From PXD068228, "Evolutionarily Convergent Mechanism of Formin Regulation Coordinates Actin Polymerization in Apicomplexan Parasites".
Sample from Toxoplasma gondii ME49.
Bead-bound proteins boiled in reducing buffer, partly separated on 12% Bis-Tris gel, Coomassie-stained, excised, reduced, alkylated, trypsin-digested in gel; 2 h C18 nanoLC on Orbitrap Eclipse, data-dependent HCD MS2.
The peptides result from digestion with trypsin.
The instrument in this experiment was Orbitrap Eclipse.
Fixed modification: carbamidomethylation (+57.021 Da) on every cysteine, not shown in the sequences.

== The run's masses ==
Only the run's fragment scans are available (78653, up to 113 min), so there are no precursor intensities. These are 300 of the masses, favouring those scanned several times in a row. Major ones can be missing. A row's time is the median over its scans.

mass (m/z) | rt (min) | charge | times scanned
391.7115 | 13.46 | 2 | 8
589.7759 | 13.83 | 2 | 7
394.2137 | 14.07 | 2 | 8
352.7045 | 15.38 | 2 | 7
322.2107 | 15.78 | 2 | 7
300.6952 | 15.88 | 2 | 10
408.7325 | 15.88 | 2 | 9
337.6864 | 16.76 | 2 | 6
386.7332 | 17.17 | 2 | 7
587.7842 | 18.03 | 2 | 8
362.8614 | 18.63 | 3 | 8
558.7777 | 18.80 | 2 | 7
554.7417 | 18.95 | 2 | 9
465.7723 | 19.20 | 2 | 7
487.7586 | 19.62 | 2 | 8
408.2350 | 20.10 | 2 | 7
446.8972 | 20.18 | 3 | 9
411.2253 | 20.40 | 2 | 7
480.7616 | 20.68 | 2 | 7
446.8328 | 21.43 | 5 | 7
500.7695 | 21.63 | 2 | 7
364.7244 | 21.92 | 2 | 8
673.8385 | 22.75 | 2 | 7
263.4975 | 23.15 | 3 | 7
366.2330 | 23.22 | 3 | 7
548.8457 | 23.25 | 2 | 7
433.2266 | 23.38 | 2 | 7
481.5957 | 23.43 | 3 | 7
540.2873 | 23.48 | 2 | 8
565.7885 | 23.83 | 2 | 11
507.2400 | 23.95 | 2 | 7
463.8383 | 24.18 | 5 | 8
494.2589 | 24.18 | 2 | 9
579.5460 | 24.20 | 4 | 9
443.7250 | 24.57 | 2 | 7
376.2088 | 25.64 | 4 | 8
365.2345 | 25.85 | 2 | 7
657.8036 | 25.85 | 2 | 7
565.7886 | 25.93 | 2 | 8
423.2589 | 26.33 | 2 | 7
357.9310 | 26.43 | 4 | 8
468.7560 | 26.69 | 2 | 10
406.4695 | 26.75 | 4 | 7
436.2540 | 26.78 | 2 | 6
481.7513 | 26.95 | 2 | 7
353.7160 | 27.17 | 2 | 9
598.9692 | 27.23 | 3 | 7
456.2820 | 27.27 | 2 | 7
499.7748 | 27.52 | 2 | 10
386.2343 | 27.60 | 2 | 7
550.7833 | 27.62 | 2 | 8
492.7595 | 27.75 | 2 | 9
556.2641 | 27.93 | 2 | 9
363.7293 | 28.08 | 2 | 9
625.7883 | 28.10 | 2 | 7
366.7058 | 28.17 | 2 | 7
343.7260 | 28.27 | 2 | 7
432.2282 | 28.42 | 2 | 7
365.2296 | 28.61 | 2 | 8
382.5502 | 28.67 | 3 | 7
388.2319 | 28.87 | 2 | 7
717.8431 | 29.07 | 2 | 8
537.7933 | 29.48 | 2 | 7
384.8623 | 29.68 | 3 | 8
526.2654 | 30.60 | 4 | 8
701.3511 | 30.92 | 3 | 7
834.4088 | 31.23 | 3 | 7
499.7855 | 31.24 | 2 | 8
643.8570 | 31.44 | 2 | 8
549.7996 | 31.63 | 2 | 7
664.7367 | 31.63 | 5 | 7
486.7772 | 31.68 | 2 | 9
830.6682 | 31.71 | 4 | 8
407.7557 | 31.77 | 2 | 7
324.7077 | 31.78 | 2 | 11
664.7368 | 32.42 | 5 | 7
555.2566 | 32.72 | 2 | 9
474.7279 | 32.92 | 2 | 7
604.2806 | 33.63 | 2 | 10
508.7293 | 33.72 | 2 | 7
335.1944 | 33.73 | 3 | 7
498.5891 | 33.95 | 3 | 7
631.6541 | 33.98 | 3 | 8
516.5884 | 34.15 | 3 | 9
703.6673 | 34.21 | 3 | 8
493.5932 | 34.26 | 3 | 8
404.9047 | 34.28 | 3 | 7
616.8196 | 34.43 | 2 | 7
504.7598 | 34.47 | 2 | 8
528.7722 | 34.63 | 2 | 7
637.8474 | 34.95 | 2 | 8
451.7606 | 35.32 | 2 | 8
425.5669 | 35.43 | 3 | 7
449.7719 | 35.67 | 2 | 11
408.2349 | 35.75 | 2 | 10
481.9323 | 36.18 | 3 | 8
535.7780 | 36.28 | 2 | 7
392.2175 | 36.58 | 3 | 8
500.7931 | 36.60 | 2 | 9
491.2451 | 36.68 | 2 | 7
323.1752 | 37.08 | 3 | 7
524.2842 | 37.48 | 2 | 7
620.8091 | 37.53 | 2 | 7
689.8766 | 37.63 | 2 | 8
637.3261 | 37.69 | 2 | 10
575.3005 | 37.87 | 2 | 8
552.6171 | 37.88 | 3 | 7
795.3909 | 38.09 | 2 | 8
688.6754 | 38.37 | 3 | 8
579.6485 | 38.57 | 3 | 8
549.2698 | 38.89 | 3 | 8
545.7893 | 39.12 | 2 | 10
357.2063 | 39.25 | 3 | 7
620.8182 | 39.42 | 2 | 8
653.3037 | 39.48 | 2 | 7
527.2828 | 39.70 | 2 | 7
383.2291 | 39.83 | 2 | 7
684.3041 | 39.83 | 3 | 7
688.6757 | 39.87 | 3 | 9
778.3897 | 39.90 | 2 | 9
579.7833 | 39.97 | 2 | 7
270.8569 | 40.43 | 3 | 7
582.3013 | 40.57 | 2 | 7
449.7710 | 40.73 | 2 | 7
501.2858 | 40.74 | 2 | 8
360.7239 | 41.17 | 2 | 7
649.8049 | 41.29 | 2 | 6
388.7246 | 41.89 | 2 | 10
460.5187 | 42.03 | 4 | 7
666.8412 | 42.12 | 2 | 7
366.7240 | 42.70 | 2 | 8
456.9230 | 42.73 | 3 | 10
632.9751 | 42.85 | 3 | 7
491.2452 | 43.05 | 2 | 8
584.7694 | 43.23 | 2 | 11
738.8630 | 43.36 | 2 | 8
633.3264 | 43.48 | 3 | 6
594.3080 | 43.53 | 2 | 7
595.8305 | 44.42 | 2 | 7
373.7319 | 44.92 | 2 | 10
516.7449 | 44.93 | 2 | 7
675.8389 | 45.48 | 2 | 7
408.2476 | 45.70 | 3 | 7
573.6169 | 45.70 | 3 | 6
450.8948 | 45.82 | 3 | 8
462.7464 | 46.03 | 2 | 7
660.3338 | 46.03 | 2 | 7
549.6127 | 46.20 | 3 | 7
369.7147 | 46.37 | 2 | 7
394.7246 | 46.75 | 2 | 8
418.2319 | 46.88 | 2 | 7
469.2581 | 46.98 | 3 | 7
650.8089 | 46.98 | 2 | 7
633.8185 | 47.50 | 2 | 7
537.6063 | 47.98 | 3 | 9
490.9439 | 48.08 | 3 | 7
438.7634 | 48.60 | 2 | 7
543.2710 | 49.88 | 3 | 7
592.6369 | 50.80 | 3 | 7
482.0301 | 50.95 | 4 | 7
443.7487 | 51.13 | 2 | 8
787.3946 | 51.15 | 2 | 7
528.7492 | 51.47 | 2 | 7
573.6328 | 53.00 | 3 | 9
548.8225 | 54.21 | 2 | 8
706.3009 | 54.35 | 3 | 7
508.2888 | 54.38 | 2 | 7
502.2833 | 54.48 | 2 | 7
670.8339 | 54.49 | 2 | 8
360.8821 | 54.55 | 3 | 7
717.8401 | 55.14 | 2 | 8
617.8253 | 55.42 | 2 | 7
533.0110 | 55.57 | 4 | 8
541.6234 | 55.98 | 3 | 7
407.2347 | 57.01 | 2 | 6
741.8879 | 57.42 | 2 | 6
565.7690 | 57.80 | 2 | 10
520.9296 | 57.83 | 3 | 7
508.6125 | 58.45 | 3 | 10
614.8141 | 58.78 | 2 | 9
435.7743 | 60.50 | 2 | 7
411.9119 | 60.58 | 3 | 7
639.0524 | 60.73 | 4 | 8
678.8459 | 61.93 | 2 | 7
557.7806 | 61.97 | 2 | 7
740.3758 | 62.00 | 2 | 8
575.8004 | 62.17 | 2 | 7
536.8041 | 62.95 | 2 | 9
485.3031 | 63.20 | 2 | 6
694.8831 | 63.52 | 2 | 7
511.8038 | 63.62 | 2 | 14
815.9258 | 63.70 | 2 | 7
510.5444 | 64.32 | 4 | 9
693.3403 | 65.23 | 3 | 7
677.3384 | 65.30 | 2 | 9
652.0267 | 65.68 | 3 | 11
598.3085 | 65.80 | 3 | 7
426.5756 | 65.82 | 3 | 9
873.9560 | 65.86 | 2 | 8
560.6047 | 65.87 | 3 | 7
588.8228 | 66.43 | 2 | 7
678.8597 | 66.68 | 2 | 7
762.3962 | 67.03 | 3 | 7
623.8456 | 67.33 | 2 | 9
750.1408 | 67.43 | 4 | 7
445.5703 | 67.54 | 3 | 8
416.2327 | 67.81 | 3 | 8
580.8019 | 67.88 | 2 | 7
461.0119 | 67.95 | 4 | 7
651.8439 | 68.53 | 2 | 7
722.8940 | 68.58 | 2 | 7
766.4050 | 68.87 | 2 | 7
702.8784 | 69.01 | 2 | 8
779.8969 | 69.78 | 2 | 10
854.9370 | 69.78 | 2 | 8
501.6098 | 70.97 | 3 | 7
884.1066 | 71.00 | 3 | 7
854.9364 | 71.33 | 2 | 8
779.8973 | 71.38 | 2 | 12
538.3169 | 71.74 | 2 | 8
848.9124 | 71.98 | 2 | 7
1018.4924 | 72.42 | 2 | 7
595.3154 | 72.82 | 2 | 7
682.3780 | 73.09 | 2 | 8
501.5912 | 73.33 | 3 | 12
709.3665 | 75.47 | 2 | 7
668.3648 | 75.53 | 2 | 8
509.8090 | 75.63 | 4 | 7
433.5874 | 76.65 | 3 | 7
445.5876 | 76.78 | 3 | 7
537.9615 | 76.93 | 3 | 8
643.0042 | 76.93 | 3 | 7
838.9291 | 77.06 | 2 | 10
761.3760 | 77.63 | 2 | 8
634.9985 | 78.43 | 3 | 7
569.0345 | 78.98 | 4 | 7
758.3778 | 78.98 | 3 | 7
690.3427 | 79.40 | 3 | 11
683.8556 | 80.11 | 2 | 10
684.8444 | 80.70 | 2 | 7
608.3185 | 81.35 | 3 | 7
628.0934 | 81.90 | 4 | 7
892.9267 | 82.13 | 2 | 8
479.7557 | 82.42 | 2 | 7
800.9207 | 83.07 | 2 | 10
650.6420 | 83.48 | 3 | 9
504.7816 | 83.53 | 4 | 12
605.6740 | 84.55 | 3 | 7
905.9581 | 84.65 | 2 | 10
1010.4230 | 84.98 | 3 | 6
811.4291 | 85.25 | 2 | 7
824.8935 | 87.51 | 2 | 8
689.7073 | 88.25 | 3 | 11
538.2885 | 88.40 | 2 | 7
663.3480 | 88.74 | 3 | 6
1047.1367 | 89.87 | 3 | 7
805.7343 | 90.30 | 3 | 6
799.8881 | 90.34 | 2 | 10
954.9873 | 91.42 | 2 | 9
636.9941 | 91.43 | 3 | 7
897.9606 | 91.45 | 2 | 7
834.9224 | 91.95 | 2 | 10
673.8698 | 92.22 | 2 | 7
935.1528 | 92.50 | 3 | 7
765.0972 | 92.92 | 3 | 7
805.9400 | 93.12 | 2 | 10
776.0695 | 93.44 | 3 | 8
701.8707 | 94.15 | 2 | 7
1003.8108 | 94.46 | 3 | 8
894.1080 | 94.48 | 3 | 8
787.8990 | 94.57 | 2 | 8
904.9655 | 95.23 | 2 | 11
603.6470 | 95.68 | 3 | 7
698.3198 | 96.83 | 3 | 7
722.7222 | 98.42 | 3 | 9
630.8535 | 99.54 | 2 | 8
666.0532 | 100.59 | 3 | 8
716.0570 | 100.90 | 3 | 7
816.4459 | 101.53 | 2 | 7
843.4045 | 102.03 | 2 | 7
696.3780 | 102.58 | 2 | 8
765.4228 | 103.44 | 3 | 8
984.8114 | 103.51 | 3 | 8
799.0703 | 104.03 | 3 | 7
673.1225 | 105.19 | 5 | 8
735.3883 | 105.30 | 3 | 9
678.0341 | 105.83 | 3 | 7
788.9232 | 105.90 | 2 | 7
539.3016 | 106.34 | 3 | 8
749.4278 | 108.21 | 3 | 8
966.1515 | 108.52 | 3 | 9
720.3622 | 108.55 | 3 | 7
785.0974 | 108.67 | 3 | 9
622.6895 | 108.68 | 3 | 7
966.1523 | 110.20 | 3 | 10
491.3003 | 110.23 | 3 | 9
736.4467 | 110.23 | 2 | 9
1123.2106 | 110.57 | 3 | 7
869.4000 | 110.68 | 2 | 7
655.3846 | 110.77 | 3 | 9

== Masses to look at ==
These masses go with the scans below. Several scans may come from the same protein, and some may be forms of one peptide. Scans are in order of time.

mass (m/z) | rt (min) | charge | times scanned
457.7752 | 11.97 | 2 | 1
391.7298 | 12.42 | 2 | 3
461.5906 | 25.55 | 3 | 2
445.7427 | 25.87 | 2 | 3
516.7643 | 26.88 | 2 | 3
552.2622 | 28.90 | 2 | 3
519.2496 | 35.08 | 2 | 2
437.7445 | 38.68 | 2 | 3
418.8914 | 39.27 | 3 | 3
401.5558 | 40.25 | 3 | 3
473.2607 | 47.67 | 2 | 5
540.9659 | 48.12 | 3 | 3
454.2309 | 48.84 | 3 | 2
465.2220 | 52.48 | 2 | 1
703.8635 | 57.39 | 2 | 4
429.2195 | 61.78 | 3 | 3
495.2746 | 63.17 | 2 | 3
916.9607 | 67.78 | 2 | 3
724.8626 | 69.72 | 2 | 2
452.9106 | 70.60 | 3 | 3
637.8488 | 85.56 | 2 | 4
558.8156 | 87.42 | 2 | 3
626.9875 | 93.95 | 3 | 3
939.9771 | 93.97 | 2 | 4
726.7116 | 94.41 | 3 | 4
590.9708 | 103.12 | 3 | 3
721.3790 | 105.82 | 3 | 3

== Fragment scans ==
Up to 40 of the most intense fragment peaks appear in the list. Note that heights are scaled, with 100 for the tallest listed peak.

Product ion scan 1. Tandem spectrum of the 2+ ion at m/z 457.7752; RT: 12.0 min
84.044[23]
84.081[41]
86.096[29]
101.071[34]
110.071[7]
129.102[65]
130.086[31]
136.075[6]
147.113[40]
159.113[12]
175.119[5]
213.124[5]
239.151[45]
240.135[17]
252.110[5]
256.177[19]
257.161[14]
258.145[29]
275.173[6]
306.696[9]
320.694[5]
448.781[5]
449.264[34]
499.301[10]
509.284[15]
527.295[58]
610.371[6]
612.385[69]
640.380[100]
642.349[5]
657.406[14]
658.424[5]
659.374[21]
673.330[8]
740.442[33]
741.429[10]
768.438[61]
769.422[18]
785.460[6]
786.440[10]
Proposed peptides:
- VRPSSLQK [firm]
Labelled peaks:
640.380: b6+
612.385: a6+
129.102: y1-H2O+
768.438: b7+
527.295: b5+
239.151: b2-NH3+
84.081: immonium K-NH3
147.113: y1+
449.264: precursor-NH3++
101.071: immonium Q
740.442: a7+
130.086: y1-NH3+
86.096: immonium L/I
258.145: y2-NH3+
84.044: immonium Q-NH3
659.374: y6+
256.177: b2+
509.284: b5-H2O+
257.161: y2-H2O+
499.301: a5+
275.173: y2+
320.694: b6++
642.349: y6-NH3+

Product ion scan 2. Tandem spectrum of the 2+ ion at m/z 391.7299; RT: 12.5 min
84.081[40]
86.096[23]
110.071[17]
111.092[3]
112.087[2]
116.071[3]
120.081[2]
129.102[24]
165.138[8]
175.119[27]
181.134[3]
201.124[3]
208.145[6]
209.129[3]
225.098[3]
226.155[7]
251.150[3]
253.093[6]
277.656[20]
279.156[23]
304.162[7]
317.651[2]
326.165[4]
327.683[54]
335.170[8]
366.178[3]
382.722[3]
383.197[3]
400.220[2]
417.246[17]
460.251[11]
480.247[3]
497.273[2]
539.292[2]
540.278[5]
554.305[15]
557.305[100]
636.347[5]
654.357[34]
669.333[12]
Proposed peptides:
- KPPGLDR [firm]
Labelled peaks:
557.305: y5+
327.683: y6++
84.081: immonium K-NH3
654.357: y6+
175.119: y1+
86.096: immonium L/I
279.156: y5++
460.251: y4+
226.155: b2+
208.145: b2-H2O+
540.278: y5-NH3+
636.347: y6-H2O+
382.722: precursor-H2O++
480.247: int PPGLD
209.129: b2-NH3+
112.087: immonium R-NH3
539.292: y5-H2O+

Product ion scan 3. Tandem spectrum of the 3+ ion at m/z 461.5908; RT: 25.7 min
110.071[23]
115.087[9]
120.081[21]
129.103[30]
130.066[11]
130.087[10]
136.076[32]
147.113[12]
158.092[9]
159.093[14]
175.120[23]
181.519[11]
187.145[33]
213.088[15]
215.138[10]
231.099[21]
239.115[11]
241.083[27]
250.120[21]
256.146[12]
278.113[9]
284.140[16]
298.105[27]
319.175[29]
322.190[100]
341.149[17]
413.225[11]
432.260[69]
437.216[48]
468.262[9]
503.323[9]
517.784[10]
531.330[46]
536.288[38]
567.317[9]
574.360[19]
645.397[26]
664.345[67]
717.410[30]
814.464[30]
Proposed peptides:
- KTTHTPWVLSGR [firm]
Labelled peaks:
432.260: y4+
437.216: int THTP
531.330: y5+
717.410: y6+
814.464: y7+
319.175: y3+
110.071: immonium H
175.120: y1+
159.093: immonium W
517.784: y9-H2O++
158.092: y1-NH3+
567.317: b10-H2O++
468.262: b4+

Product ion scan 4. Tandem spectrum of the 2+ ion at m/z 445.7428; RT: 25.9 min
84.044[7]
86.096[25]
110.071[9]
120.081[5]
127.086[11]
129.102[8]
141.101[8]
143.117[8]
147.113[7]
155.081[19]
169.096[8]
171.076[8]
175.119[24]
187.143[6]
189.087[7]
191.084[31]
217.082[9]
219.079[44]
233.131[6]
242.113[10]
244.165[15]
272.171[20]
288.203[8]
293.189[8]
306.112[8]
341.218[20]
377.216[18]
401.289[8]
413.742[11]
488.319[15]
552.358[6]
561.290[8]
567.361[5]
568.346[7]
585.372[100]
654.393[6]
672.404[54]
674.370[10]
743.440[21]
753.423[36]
Proposed peptides:
- M[Oxidation]ASPSILR [firm]
Labelled peaks:
585.372: y5+
672.404: y6+
219.079: b2+
191.084: a2+
86.096: immonium L/I
175.119: y1+
743.440: y7+
155.081: b2-CH4SO+
488.319: y4+
413.742: precursor-CH4SO++
242.113: b3-CH4SO+
288.203: y2+
401.289: y3+
293.189: y5++
306.112: b3+
568.346: y5-NH3+
654.393: y6-H2O+
567.361: y5-H2O+

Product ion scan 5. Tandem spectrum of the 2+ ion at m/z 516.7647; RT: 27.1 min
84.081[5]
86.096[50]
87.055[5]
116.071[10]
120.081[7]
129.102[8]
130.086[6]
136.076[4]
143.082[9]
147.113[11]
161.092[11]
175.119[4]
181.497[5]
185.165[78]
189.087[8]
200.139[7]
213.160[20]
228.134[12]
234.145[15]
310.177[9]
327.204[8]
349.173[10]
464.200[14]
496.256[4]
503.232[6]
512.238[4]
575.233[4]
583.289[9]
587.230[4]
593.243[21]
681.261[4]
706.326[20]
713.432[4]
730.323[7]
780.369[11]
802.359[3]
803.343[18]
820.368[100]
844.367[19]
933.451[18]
Proposed peptides:
- VINLEDDSK [firm]
Labelled peaks:
820.368: y7+
185.165: a2+
86.096: immonium L/I
593.243: y5+
706.326: y6+
213.160: b2+
933.451: y8+
803.343: y7-NH3+
234.145: y2+
464.200: y4+
228.134: int IN
147.113: y1+
349.173: y3+
310.177: b3-NH3+
327.204: b3+
129.102: y1-H2O+
200.139: int IN-CO
130.086: y1-NH3+
87.055: immonium N
84.081: immonium K-NH3
575.233: y5-H2O+
802.359: y7-H2O+
Likely interfering peptide: STNM[Oxidation]SWYK [z=2] - b2+ 189.087, y3+ 496.256, y4+ 583.289, y5+ 730.323, y6+ 844.367

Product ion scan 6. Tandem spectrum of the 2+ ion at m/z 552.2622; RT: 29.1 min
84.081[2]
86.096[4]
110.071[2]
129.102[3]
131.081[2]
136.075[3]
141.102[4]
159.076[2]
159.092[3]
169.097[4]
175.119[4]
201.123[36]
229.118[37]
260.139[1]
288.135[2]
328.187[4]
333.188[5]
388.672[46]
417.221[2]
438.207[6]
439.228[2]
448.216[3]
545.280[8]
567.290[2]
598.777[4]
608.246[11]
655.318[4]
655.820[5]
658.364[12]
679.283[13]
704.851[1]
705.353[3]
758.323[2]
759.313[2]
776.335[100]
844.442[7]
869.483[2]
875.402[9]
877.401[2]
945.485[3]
Proposed peptides:
- DIVPACDASR [firm]
Labelled peaks:
776.335: y7+
388.672: y7++
229.118: b2+
201.123: a2+
679.283: y6+
608.246: y5+
875.402: y8+
438.207: y8++
333.188: y3+
175.119: y1+
86.096: immonium L/I
141.102: int PA-CO
328.187: b3+
169.097: int PA
448.216: y4+
759.313: y7-NH3+
159.076: int AS
131.081: int AS-CO
758.323: y7-H2O+

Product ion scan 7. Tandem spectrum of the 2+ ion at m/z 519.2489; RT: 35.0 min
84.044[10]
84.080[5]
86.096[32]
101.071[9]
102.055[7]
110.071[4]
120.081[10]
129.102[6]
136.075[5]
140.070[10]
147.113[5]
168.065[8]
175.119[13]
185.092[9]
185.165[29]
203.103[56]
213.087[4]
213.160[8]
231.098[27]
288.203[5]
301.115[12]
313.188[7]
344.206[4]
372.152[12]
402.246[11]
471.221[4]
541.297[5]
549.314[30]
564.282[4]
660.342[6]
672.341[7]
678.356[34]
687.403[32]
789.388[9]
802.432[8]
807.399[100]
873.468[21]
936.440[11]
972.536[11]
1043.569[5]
Proposed peptides:
- TEEEFNIR [firm]
Labelled peaks:
807.399: y6+
203.103: a2+
678.356: y5+
86.096: immonium L/I
549.314: y4+
231.098: b2+
175.119: y1+
936.440: y7+
402.246: y3+
84.044: immonium E-H2O
120.081: immonium F
789.388: y6-H2O+
102.055: immonium E
660.342: y5-H2O+
288.203: y2+
213.087: b2-H2O+
Likely interfering peptide: VLGDQAVADPSKVEK [z=3] - y1+ 147.113, b2+ 213.160, y6+ 687.403, y7+ 802.432, y8+ 873.468, y9+ 972.536, y10+ 1043.569

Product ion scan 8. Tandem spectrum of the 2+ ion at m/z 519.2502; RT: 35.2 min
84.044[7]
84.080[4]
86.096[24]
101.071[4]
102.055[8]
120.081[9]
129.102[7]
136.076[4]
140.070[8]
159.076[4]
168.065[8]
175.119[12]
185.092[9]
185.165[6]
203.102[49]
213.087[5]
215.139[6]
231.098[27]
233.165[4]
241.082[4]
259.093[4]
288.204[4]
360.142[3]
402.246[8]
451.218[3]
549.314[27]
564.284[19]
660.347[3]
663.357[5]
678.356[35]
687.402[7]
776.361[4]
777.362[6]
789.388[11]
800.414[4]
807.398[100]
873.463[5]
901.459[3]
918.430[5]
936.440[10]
Same precursor as scan 7 and at about the same time. The peaks in common include that scan's b2+, y1+, y2+, y3+, y4+, y5+, y6+ and y7+.
Proposed peptides:
- TEEEFNIR [firm]
Labelled peaks:
807.398: y6+
203.102: a2+
678.356: y5+
549.314: y4+
231.098: b2+
86.096: immonium L/I
175.119: y1+
789.388: y6-H2O+
936.440: y7+
120.081: immonium F
402.246: y3+
102.055: immonium E
84.044: immonium E-H2O
918.430: y7-H2O+
213.087: b2-H2O+
241.082: int EE-H2O
288.204: y2+
259.093: int EE
360.142: b3+
660.347: y5-H2O+
Likely interfering peptide: IEGEPETHVNFQR [z=3] - y4+ 564.284, y5+ 663.357, y6+ 800.414, y7+ 901.459

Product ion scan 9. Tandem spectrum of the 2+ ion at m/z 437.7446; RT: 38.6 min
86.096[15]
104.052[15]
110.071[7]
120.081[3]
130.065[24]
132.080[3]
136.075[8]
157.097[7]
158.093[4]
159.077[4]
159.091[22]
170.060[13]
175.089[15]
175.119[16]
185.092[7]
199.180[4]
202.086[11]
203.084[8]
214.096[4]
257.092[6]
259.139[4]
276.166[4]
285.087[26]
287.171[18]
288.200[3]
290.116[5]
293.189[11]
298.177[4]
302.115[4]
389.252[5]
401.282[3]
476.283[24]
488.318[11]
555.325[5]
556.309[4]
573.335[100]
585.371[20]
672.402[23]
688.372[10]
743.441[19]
Against scan 4, the neutral mass is about 16.00 Da lighter. Recurring here: that scan's y1+, y2+, y3+, y4+, y5+, y5++, y6+ and y7+. Shifted by that mass: that scan's b2+ to 203.084, b3+ to 290.116.
Proposed peptides:
- MASPSILR [firm]
Labelled peaks:
672.402: y6+
585.371: y5+
743.441: y7+
175.119: y1+
86.096: immonium L/I
175.089: a2+
104.052: immonium M
293.189: y5++
488.318: y4+
203.084: b2+
290.116: b3+
298.177: int PSI
158.093: y1-NH3+
401.282: y3+
288.200: y2+

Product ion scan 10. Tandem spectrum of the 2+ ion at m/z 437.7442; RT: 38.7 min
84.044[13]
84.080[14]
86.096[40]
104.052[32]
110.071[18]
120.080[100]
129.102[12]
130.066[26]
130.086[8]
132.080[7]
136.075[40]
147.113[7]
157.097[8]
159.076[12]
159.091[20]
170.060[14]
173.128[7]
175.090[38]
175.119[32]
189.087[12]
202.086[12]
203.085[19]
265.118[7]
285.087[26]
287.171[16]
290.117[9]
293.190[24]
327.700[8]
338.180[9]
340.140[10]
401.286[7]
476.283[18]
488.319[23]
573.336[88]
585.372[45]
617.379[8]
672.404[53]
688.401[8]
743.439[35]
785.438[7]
The same precursor as scan 9 and at about the same time. The peaks in common include scan 9's b3+, y1+, y3+, y4+, y5+, y5++, y6+ and y7+.
Proposed peptides:
- MASPSILR [firm]
Labelled peaks:
672.404: y6+
585.372: y5+
86.096: immonium L/I
175.090: a2+
743.439: y7+
104.052: immonium M
175.119: y1+
293.190: y5++
488.319: y4+
203.085: b2+
159.076: int AS
290.117: b3+
327.700: y6-H2O++
401.286: y3+

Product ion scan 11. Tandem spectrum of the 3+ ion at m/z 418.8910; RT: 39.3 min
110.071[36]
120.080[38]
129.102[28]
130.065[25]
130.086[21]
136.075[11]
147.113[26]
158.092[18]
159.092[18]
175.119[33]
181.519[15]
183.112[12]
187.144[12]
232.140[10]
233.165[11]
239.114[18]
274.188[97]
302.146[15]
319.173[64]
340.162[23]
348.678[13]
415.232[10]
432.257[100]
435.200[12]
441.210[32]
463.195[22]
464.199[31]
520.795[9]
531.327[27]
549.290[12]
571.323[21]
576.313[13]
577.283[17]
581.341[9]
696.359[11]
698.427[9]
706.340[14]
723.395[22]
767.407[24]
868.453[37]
Against scan 3, this peptide measures about 128.10 Da lighter. Shared peaks include scan 3's y1+, y3+, y4+ and y5+. Shifted by that mass: scan 3's b4+ to 340.162 (b3+ here).
Proposed peptides:
- TTHTPWVLSGR [firm]
Labelled peaks:
432.257: y4+
319.173: y3+
110.071: immonium H
175.119: y1+
441.210: b4+
531.327: y5+
340.162: b3+
239.114: int TH
159.092: immonium W
158.092: y1-NH3+
302.146: y3-NH3+
232.140: y2+
415.232: y4-NH3+

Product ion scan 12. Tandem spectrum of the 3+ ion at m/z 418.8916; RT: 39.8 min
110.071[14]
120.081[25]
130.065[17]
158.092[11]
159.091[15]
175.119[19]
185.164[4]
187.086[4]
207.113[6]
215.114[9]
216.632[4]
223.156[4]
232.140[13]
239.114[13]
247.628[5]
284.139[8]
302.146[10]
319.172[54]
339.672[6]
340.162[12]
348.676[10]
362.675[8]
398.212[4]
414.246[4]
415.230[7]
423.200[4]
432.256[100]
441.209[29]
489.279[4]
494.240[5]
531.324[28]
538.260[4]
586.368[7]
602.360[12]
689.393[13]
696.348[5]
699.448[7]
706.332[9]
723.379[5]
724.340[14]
Same precursor as scan 11. Shared peaks include that scan's b3+, b4+, y1+, y2+, y3+, y4+ and y5+.
Proposed peptides:
- TTHTPWVLSGR [firm]
Labelled peaks:
432.256: y4+
319.172: y3+
441.209: b4+
531.324: y5+
175.119: y1+
159.091: immonium W
724.340: b6+
110.071: immonium H
239.114: int TH
232.140: y2+
340.162: b3+
158.092: y1-NH3+
302.146: y3-NH3+
706.332: b6-H2O+
215.114: y2-NH3+
362.675: b6++
284.139: int PW
415.230: y4-NH3+
696.348: a6+
538.260: b5+
423.200: b4-H2O+
414.246: y4-H2O+
216.632: y4++

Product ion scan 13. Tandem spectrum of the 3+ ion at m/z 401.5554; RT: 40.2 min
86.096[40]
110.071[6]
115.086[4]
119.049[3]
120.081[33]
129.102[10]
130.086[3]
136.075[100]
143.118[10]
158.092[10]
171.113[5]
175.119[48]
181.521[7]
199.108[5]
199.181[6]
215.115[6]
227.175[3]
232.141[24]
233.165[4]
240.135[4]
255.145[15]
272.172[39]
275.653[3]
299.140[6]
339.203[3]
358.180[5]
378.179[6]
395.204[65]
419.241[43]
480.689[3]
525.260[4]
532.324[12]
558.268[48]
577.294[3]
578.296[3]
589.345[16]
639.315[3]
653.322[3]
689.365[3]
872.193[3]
Proposed peptides:
- EKVADAGLFPR [firm]
Labelled peaks:
175.119: y1+
419.241: y3+
86.096: immonium L/I
272.172: y2+
120.081: immonium F
589.345: y5+
255.145: y2-NH3+
532.324: y4+
158.092: y1-NH3+
143.118: int VA-CO
171.113: int VA
240.135: b2-H2O+
339.203: b3-H2O+
653.322: b7-H2O+

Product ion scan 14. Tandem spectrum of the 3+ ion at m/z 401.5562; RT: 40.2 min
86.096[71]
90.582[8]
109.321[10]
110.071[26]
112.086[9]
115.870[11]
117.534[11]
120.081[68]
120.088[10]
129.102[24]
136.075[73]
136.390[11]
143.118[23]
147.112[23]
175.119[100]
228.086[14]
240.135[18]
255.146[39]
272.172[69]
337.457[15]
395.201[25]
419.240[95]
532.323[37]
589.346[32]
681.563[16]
Same precursor as scan 13 and at about the same time. Recurring here: scan 13's y1+, y2+, y3+, y4+ and y5+.
Proposed peptides:
- EKVADAGLFPR [firm]
Labelled peaks:
175.119: y1+
419.240: y3+
86.096: immonium L/I
272.172: y2+
120.081: immonium F
255.146: y2-NH3+
532.323: y4+
589.346: y5+
240.135: b2-H2O+
112.086: immonium R-NH3

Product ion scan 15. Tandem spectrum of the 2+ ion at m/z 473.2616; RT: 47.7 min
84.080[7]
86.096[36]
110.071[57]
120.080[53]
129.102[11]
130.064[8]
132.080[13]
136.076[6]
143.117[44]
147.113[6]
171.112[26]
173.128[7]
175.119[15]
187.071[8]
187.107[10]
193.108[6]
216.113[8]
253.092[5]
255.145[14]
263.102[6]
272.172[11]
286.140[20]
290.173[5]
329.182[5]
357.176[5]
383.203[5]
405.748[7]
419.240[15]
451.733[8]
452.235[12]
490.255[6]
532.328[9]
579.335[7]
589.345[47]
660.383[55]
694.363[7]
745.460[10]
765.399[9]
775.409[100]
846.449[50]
Against scan 13, the neutral mass is about 257.14 Da lighter. The peaks in common include scan 13's y1+, y2+, y3+, y4+ and y5+.
Proposed peptides:
- VADAGLFPR [firm]
Labelled peaks:
775.409: y7+
660.383: y6+
120.080: immonium F
846.449: y8+
589.345: y5+
143.117: a2+
86.096: immonium L/I
171.112: b2+
286.140: b3+
419.240: y3+
175.119: y1+
255.145: y2-NH3+
272.172: y2+
532.328: y4+
187.071: int AD
357.176: b4+
329.182: a4+

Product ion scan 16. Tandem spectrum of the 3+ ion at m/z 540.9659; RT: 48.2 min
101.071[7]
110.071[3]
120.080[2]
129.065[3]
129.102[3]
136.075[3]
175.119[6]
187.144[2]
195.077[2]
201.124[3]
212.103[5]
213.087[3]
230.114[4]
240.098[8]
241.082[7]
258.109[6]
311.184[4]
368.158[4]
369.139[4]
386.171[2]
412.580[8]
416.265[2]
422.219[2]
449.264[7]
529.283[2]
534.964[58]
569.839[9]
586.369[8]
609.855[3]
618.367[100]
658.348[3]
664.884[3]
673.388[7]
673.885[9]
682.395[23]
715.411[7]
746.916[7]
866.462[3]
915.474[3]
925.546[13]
Proposed peptides:
- QEQPGRPLEGLQIR [firm]
Labelled peaks:
618.367: y11++
534.964: precursor-H2O+++
682.395: y12++
925.546: y8+
673.885: y12-NH3++
569.839: y10++
240.098: b2-H2O+
586.369: y5+
412.580: y11+++
746.916: y13++
241.082: b2-NH3+
673.388: y12-H2O++
715.411: y6+
101.071: a1+
175.119: y1+
258.109: b2+
230.114: a2+
368.158: b3-H2O+
369.139: b3-NH3+
311.184: int PGR
658.348: b12-H2O++
609.855: y11-NH3++
386.171: b3+
416.265: y3+

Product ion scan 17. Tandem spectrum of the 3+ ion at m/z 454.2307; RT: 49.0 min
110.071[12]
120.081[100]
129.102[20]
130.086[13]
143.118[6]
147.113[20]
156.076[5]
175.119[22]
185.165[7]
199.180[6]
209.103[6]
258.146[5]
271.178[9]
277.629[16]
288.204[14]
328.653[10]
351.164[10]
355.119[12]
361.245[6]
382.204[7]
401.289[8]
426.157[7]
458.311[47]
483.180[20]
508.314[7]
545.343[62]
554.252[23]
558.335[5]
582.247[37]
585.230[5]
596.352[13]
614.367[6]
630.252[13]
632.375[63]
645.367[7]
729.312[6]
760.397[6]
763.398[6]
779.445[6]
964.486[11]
Proposed peptides:
- GCHAGVFSSGLLR [firm]
Labelled peaks:
120.081: immonium F
632.375: y6+
545.343: y5+
458.311: y4+
582.247: b6+
554.252: a6+
175.119: y1+
483.180: b5+
288.204: y2+
110.071: immonium H
355.119: b3+
271.178: y2-NH3+
401.289: y3+
426.157: b4+
729.312: b7+
779.445: y7+
209.103: int HA
614.367: y6-H2O+
258.146: int SGL
Likely interfering peptide: IVALGFDSPTGKR [z=3] - y5+ 558.335, y6+ 645.367, y7+ 760.397, y9+ 964.486

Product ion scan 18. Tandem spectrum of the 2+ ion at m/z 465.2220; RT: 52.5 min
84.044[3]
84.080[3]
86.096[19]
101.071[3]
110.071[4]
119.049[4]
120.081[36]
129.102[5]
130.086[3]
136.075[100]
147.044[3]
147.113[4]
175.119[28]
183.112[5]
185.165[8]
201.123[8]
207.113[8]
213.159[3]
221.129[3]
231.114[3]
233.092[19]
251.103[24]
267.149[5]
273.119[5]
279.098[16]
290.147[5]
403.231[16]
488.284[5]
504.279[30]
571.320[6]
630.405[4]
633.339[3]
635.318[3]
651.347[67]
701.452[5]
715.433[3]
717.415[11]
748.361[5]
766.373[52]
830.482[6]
Proposed peptides:
- YDFTLDR [firm]
Labelled peaks:
136.075: immonium Y
651.347: y5+
766.373: y6+
120.081: immonium F
504.279: y4+
175.119: y1+
251.103: a2+
86.096: immonium L/I
279.098: b2+
403.231: y3+
290.147: y2+
273.119: y2-NH3+
748.361: y6-H2O+
633.339: y5-H2O+

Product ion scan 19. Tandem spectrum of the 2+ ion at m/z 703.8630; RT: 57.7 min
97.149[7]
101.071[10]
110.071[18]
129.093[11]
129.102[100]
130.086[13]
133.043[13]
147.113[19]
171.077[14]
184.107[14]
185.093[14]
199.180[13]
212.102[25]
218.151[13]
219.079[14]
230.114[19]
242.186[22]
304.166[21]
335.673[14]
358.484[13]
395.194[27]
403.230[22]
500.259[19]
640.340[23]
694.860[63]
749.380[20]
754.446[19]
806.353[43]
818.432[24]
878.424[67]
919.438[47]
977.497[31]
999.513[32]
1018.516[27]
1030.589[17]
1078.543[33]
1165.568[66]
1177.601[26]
Proposed peptides:
- QTVTVESWETVK [firm]
Labelled peaks:
129.102: y1-H2O+
878.424: y7+
694.860: precursor-H2O++
1078.543: y9+
977.497: y8+
1177.601: y10+
212.102: b2-H2O+
749.380: y6+
147.113: y1+
230.114: b2+
130.086: y1-NH3+
101.071: a1+

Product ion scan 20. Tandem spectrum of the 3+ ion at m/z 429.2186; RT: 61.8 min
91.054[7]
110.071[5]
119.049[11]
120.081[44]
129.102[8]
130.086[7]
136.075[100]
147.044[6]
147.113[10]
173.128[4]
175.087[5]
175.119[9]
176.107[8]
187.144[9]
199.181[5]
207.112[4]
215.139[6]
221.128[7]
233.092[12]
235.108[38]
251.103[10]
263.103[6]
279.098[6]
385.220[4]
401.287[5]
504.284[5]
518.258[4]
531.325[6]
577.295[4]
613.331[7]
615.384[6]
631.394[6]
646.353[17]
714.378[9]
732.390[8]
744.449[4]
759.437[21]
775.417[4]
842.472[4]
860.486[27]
Against scan 18, the neutral mass is about 356.20 Da heavier. Shared peaks include that scan's b2+. Shifted by that mass: that scan's y1+ to 531.325 (y4+ here), y2+ to 646.353 (y5+ here), y3+ to 759.437 (y6+ here), y4+ to 860.486 (y7+ here).
Proposed peptides:
- YDFTLDRLDK [firm]
Labelled peaks:
136.075: immonium Y
120.081: immonium F
235.108: int DF-CO
860.486: y7+
759.437: y6+
646.353: y5+
251.103: a2+
147.113: y1+
187.144: int TL-CO
129.102: y1-H2O+
130.086: y1-NH3+
531.325: y4+
263.103: int DF
215.139: int TL
279.098: b2+
504.284: y8++
385.220: int LDR
842.472: y7-H2O+

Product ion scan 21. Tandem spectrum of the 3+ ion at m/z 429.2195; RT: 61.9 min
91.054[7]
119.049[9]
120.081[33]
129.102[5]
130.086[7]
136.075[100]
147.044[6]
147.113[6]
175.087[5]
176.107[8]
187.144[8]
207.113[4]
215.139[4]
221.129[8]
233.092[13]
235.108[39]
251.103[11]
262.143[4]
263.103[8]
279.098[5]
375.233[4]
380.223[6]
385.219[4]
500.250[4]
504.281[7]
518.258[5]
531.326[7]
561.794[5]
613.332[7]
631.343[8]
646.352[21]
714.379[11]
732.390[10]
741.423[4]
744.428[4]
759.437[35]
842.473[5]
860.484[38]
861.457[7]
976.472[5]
The same precursor as scan 20 and at about the same time. The peaks in common include that scan's b2+, y1+, y4+, y5+, y6+, y7+ and y8++.
Proposed peptides:
- YDFTLDRLDK [firm]
Labelled peaks:
136.075: immonium Y
235.108: int DF-CO
860.484: y7+
759.437: y6+
120.081: immonium F
646.352: y5+
251.103: a2+
263.103: int DF
187.144: int TL-CO
531.326: y4+
504.281: y8++
130.086: y1-NH3+
147.113: y1+
380.223: y6++
279.098: b2+
129.102: y1-H2O+
842.473: y7-H2O+
561.794: y9++
262.143: y2+
385.219: int LDR
741.423: y6-H2O+
500.250: int DRLD
215.139: int TL

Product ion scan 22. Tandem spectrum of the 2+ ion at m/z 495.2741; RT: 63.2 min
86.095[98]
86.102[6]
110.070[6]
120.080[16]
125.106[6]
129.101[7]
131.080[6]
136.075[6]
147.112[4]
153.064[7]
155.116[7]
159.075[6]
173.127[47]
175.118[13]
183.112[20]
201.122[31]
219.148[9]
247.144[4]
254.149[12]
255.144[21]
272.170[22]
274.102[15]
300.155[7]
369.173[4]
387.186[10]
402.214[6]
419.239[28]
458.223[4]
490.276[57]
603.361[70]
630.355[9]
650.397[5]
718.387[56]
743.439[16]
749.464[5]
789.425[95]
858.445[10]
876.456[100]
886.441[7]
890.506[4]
Proposed peptides:
- LSADLAFPR [firm]
Labelled peaks:
876.456: y8+
86.095: immonium L/I
789.425: y7+
603.361: y5+
490.276: y4+
173.127: a2+
201.122: b2+
419.239: y3+
272.170: y2+
255.144: y2-NH3+
183.112: b2-H2O+
120.080: immonium F
274.102: int SAD
175.118: y1+
254.149: b3-H2O+
387.186: b4+
858.445: y8-H2O+
300.155: int ADL
159.075: int SA
402.214: y3-NH3+
131.080: int SA-CO
369.173: b4-H2O+

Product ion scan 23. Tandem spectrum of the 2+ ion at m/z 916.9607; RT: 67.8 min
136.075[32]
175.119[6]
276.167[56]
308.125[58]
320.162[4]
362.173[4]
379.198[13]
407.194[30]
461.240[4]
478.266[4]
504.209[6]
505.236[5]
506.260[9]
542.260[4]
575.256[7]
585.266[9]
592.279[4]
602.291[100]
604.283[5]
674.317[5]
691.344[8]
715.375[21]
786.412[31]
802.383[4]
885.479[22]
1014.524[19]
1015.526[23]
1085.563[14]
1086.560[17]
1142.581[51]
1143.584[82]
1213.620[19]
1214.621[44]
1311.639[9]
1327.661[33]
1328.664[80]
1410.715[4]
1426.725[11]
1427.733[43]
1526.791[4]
Proposed peptides:
- SGYVVNAGAEVALPGGDTR [firm]
Labelled peaks:
602.291: y6+
308.125: b3+
276.167: y2+
1142.581: y12+
1327.661: y14+
136.075: immonium Y
786.412: y8+
407.194: b4+
1015.526: y10+ isotope
885.479: y9+
715.375: y7+
1213.620: y13+
1014.524: y10+
1086.560: y11+ isotope
1085.563: y11+
379.198: a4+
1426.725: y15+
506.260: b5+
585.266: y6-NH3+
691.344: b7+
175.119: y1+
674.317: b7-NH3+
505.236: y5+
478.266: a5+
320.162: int GYV

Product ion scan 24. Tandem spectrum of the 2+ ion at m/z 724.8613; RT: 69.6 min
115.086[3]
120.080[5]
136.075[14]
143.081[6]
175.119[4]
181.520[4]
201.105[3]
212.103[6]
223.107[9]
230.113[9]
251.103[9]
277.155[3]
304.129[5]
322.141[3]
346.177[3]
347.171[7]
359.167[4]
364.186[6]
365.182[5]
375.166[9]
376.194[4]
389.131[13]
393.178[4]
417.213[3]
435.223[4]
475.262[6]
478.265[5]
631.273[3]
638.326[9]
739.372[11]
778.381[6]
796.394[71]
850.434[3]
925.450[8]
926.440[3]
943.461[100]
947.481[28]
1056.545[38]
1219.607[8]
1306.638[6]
Proposed peptides:
- AASYLFGTYVNSR [firm]
Labelled peaks:
943.461: y8+
796.394: y7+
1056.545: y9+
136.075: immonium Y
739.372: y6+
375.166: b4-H2O+
638.326: y5+
223.107: int SY-CO
230.113: b3+
251.103: int SY
1219.607: y10+
925.450: y8-H2O+
143.081: b2+
475.262: y4+
1306.638: y11+
364.186: int SYL
778.381: y7-H2O+
212.103: b3-H2O+
365.182: a4+
304.129: int ASY-H2O
120.080: immonium F
359.167: y3-NH3+
376.194: y3+
435.223: int ASYL
175.119: y1+
393.178: b4+
926.440: y8-NH3+
277.155: int YL
115.086: a2+
322.141: int ASY
346.177: int SYL-H2O

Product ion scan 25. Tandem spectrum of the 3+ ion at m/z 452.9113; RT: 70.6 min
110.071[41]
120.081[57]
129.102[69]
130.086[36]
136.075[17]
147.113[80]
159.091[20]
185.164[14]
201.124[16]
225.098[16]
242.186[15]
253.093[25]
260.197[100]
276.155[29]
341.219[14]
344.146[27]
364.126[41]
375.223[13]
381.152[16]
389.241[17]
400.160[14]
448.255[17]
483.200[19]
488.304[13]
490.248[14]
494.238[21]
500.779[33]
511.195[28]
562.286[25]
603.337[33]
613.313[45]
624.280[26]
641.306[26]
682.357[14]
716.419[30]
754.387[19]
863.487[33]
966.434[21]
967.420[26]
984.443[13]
Proposed peptides:
- IQDHFLLDDLK [firm]
Labelled peaks:
260.197: y2+
147.113: y1+
129.102: y1-H2O+
120.081: immonium F
613.313: y10-H2O++
110.071: immonium H
130.086: y1-NH3+
603.337: y5+
500.779: y8++
863.487: y7+
716.419: y6+
344.146: int LDD
624.280: b5-NH3+
641.306: b5+
253.093: int DH
494.238: b4+
754.387: b6+
225.098: int DH-CO
381.152: int QDH
242.186: y2-H2O+
490.248: y4+
400.160: int DHF
375.223: y3+

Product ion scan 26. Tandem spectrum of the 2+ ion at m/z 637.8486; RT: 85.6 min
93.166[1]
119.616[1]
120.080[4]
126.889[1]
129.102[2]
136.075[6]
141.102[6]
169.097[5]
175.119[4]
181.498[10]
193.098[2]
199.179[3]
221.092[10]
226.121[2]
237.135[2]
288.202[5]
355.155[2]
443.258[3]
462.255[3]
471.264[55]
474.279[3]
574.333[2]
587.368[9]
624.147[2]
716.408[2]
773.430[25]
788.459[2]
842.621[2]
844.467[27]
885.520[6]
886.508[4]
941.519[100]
Proposed peptides:
- YGIPAGELWLR [firm]
Labelled peaks:
941.519: y8+
471.264: y8++
844.467: y7+
773.430: y6+
221.092: b2+
587.368: y4+
141.102: int PA-CO
136.075: immonium Y
288.202: y2+
169.097: int PA
175.119: y1+
474.279: y3+
462.255: y8-H2O++
193.098: a2+
716.408: y5+
226.121: int PAG

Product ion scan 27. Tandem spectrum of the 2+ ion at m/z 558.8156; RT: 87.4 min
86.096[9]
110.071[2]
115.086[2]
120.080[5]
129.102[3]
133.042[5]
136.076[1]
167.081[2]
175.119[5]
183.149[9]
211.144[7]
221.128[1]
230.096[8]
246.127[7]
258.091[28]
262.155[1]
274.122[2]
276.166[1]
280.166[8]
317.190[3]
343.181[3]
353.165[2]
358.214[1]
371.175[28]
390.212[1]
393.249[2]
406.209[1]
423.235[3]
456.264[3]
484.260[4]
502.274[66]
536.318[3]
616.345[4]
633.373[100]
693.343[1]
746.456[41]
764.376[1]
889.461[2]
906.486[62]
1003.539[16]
Proposed peptides:
- LPCLPLFTR [firm]
Labelled peaks:
633.373: y5+
502.274: y8++
906.486: y7+
746.456: y6+
371.175: b3+
258.091: int PC
1003.539: y8+
183.149: a2+
86.096: immonium L/I
230.096: int PC-CO
246.127: int CL-CO
211.144: b2+
175.119: y1+
133.042: immonium C(cam)
120.080: immonium F
616.345: y5-NH3+
484.260: b4+
423.235: y3+
317.190: y5++
343.181: a3+
456.264: a4+
536.318: y4+
274.122: int CL
353.165: b3-H2O+
889.461: y7-NH3+
276.166: y2+
406.209: y3-NH3+
358.214: int PLF

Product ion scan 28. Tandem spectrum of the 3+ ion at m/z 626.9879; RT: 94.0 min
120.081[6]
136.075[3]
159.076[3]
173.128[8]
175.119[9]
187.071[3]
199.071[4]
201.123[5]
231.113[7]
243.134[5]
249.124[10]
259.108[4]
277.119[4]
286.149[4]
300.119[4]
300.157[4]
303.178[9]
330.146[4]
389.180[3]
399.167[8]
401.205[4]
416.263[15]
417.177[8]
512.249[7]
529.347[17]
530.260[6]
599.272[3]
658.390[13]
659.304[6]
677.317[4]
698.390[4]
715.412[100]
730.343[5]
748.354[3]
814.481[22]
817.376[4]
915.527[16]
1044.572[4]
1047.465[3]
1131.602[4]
Proposed peptides:
- EFASLEASETVGELLQR [firm]
Labelled peaks:
715.412: y6+
814.481: y7+
529.347: y4+
915.527: y8+
416.263: y3+
658.390: y5+
249.124: a2+
175.119: y1+
303.178: y2+
173.128: int SL-CO
417.177: b4-H2O+
530.260: b5-H2O+
659.304: b6-H2O+
120.081: immonium F
730.343: b7-H2O+
201.123: int SL
243.134: int LE
277.119: b2+
286.149: y2-NH3+
401.205: int ASLE
330.146: b3-H2O+
817.376: b8-H2O+
698.390: y6-NH3+
1044.572: y9+
677.317: b6+
259.108: b2-H2O+
1131.602: y10+
300.157: int GEL
1047.465: b10-H2O+
748.354: b7+
187.071: int GE
159.076: int AS

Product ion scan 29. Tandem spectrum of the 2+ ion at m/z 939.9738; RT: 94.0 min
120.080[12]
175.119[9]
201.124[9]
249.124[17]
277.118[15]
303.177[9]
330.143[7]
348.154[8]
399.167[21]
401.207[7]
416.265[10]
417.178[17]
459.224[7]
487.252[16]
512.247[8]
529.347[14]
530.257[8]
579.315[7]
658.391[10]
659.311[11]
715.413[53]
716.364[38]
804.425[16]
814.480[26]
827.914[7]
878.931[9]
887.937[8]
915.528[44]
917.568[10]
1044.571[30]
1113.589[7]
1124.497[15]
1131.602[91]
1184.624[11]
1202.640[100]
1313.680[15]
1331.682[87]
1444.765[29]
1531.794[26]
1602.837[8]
The same neutral mass as scan 28, in a different charge state and at about the same time. Recurring here: that scan's y3+, y4+, y5+, y6+, y7+, y8+, y9+ and y10+.
Proposed peptides:
- EFASLEASETVGELLQR [firm]
Labelled peaks:
1202.640: y11+
1131.602: y10+
1331.682: y12+
715.413: y6+
915.528: y8+
1044.571: y9+
1444.765: y13+
1531.794: y14+
814.480: y7+
249.124: a2+
417.178: b4-H2O+
277.118: b2+
1313.680: y12-H2O+
529.347: y4+
120.080: immonium F
659.311: b6-H2O+
1184.624: y11-H2O+
416.265: y3+
658.391: y5+
201.124: int SL
303.177: y2+
175.119: y1+
530.257: b5-H2O+
1602.837: y15+
348.154: b3+
1113.589: y10-H2O+
330.143: b3-H2O+
401.207: int ASLE

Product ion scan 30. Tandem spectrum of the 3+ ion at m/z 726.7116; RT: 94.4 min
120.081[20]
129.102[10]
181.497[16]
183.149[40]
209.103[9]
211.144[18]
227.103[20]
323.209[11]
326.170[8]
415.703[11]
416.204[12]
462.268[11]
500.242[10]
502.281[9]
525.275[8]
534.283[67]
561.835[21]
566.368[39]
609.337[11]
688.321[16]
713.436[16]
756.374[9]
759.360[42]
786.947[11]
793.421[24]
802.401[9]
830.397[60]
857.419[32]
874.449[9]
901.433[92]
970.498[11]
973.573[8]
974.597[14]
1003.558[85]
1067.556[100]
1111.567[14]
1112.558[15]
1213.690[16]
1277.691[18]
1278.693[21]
Proposed peptides:
- AHFQGFAAAPLPLTM[Oxidation]FSLSR [firm]
Labelled peaks:
1067.556: y9+
901.433: b9+
1003.558: y9-CH4SO+
534.283: y9++
830.397: b8+
759.360: b7+
183.149: int PL-CO
857.419: y7+
793.421: y7-CH4SO+
1278.693: y11+ isotope
120.081: immonium F
211.144: int PL
1277.691: y11+
688.321: b6+
1213.690: y11-CH4SO+
1111.567: b11+
462.268: y4+
609.337: y5+
415.703: b8++
970.498: y8+
802.401: a8+
209.103: b2+
756.374: y6+
502.281: y9-CH4SO++
525.275: y9-H2O++

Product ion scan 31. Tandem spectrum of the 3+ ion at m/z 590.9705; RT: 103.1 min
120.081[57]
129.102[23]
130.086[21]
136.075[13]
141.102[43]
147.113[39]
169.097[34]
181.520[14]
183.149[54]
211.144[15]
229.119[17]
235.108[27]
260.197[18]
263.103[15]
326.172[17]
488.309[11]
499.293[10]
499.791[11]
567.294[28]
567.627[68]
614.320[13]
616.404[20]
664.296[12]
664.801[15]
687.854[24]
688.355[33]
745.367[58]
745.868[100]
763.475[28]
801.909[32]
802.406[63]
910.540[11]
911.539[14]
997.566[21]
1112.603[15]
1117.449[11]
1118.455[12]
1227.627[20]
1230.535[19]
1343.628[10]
Proposed peptides:
- APIDFDDSFFKDIIK [firm]
Labelled peaks:
745.868: y12++ isotope
745.367: y12++
120.081: immonium F
183.149: int PI-CO
141.102: a2+
147.113: y1+
169.097: b2+
688.355: y11++ isotope
801.909: y13++
763.475: y6+
567.294: y14+++
235.108: int SF
687.854: y11++
129.102: y1-H2O+
130.086: y1-NH3+
997.566: y8+
616.404: y5+
1227.627: y10+
260.197: y2+
229.119: int ID
326.172: int PID
263.103: int DF
1112.603: y9+
211.144: int PI
614.320: y10++
499.791: y8++ isotope
910.540: y7+
488.309: y4+
499.293: y8++

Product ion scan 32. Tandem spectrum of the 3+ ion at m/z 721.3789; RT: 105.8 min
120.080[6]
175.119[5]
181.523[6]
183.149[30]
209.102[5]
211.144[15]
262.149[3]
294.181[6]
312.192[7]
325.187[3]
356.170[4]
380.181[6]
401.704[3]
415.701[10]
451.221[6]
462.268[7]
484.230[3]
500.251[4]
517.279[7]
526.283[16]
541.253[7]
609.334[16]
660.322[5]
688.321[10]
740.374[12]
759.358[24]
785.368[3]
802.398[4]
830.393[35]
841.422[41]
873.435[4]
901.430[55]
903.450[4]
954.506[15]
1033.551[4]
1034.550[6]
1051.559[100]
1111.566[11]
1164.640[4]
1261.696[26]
Against scan 30, the neutral mass is about 16.00 Da lighter. Recurring here: scan 30's b6+, b7+, b8+, b8++, b9+, b11+, y4+ and y5+. Shifted by that mass, divided by the ion's charge: that scan's y6+ to 740.374, y7+ to 841.422, y8+ to 954.506, y9+ to 1051.559, y9++ to 526.283.
Proposed peptides:
- AHFQGFAAAPLPLTMFSLSR [firm]
Labelled peaks:
1051.559: y9+
901.430: b9+
841.422: y7+
830.393: b8+
183.149: int PL-CO
1261.696: y11+
759.358: b7+
609.334: y5+
526.283: y9++
211.144: int PL
954.506: y8+
740.374: y6+
1111.566: b11+
415.701: b8++
688.321: b6+
312.192: int PLT
517.279: y9-H2O++
462.268: y4+
541.253: b5+
451.221: b9++
120.080: immonium F
294.181: int PLT-H2O
380.181: b7++
175.119: y1+
209.102: b2+
660.322: a6+
873.435: a9+
1033.551: y9-H2O+
802.398: a8+
356.170: b3+
1164.640: y10+
484.230: b4+
262.149: y2+

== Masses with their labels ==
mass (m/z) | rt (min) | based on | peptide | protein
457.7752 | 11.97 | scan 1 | VRPSSLQK | Bacterial surface antigen (D15) domain-containing protein (A0A125YGM2)
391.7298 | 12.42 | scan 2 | KPPGLDR | Bacterial surface antigen (D15) domain-containing protein (A0A125YGM2)
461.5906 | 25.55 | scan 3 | KTTHTPWVLSGR | Bacterial surface antigen (D15) domain-containing protein (A0A125YGM2)
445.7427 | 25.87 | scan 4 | M[Oxidation]ASPSILR | Bacterial surface antigen (D15) domain-containing protein (A0A125YGM2)
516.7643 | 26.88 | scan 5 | VINLEDDSK | Ubiquitin-like domain-containing protein (S8EVY2)
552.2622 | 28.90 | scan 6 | DIVPACDASR | Bacterial surface antigen (D15) domain-containing protein (A0A125YGM2)
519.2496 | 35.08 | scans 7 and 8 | TEEEFNIR | Ubiquitin-like domain-containing protein (S8EVY2)
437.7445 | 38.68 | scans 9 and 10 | MASPSILR | Bacterial surface antigen (D15) domain-containing protein (A0A125YGM2)
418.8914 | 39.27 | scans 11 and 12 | TTHTPWVLSGR | Bacterial surface antigen (D15) domain-containing protein (A0A125YGM2)
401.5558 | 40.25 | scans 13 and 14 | EKVADAGLFPR | Bacterial surface antigen (D15) domain-containing protein (A0A125YGM2)
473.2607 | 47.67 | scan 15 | VADAGLFPR | Bacterial surface antigen (D15) domain-containing protein (A0A125YGM2)
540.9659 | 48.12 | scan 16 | QEQPGRPLEGLQIR | Ubiquitin-like domain-containing protein (S8EVY2)
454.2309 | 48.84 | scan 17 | GCHAGVFSSGLLR | Bacterial surface antigen (D15) domain-containing protein (A0A125YGM2)
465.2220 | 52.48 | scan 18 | YDFTLDR | Bacterial surface antigen (D15) domain-containing protein (A0A125YGM2)
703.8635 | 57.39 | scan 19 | QTVTVESWETVK | Ubiquitin-like domain-containing protein (S8EVY2)
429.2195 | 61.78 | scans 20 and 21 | YDFTLDRLDK | Bacterial surface antigen (D15) domain-containing protein (A0A125YGM2)
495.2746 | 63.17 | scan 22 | LSADLAFPR | Bacterial surface antigen (D15) domain-containing protein (A0A125YGM2)
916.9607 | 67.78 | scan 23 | SGYVVNAGAEVALPGGDTR | Bacterial surface antigen (D15) domain-containing protein (A0A125YGM2)
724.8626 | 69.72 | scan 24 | AASYLFGTYVNSR | Bacterial surface antigen (D15) domain-containing protein (A0A125YGM2)
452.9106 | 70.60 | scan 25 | IQDHFLLDDLK | Ubiquitin-like domain-containing protein (S8EVY2)
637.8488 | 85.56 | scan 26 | YGIPAGELWLR | Ubiquitin-like domain-containing protein (S8EVY2)
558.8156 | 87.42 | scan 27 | LPCLPLFTR | Bacterial surface antigen (D15) domain-containing protein (A0A125YGM2)
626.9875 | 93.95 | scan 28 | EFASLEASETVGELLQR | Bacterial surface antigen (D15) domain-containing protein (A0A125YGM2)
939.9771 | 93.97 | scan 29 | EFASLEASETVGELLQR | Bacterial surface antigen (D15) domain-containing protein (A0A125YGM2)
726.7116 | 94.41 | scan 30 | AHFQGFAAAPLPLTM[Oxidation]FSLSR | Bacterial surface antigen (D15) domain-containing protein (A0A125YGM2)
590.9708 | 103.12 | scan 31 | APIDFDDSFFKDIIK | Ubiquitin-like domain-containing protein (S8EVY2)
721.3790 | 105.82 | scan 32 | AHFQGFAAAPLPLTMFSLSR | Bacterial surface antigen (D15) domain-containing protein (A0A125YGM2)

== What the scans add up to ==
- Scans 1, 2, 3, 4, 6, 9, 10, 11, 12, 13, 14, 15, 17, 18, 20, 21, 22, 23, 24, 27, 28, 29, 30 and 32: 17 peptides of Bacterial surface antigen (D15) domain-containing protein (TGME49_205570, A0A125YGM2). These scans cover residues 50-74, 114-126, 164-181, 201-207, 223-235, 277-294, 306-315, 347-376, 380-399 and 428-439 of its 644 residues.
- Scans 5, 7, 8, 16, 19, 25, 26 and 31: 7 peptides of Ubiquitin-like domain-containing protein (TGME49_266970, S8EVY2). These scans cover residues 7-27, 92-106, 172-185, 218-236 and 282-292 of its 306 residues.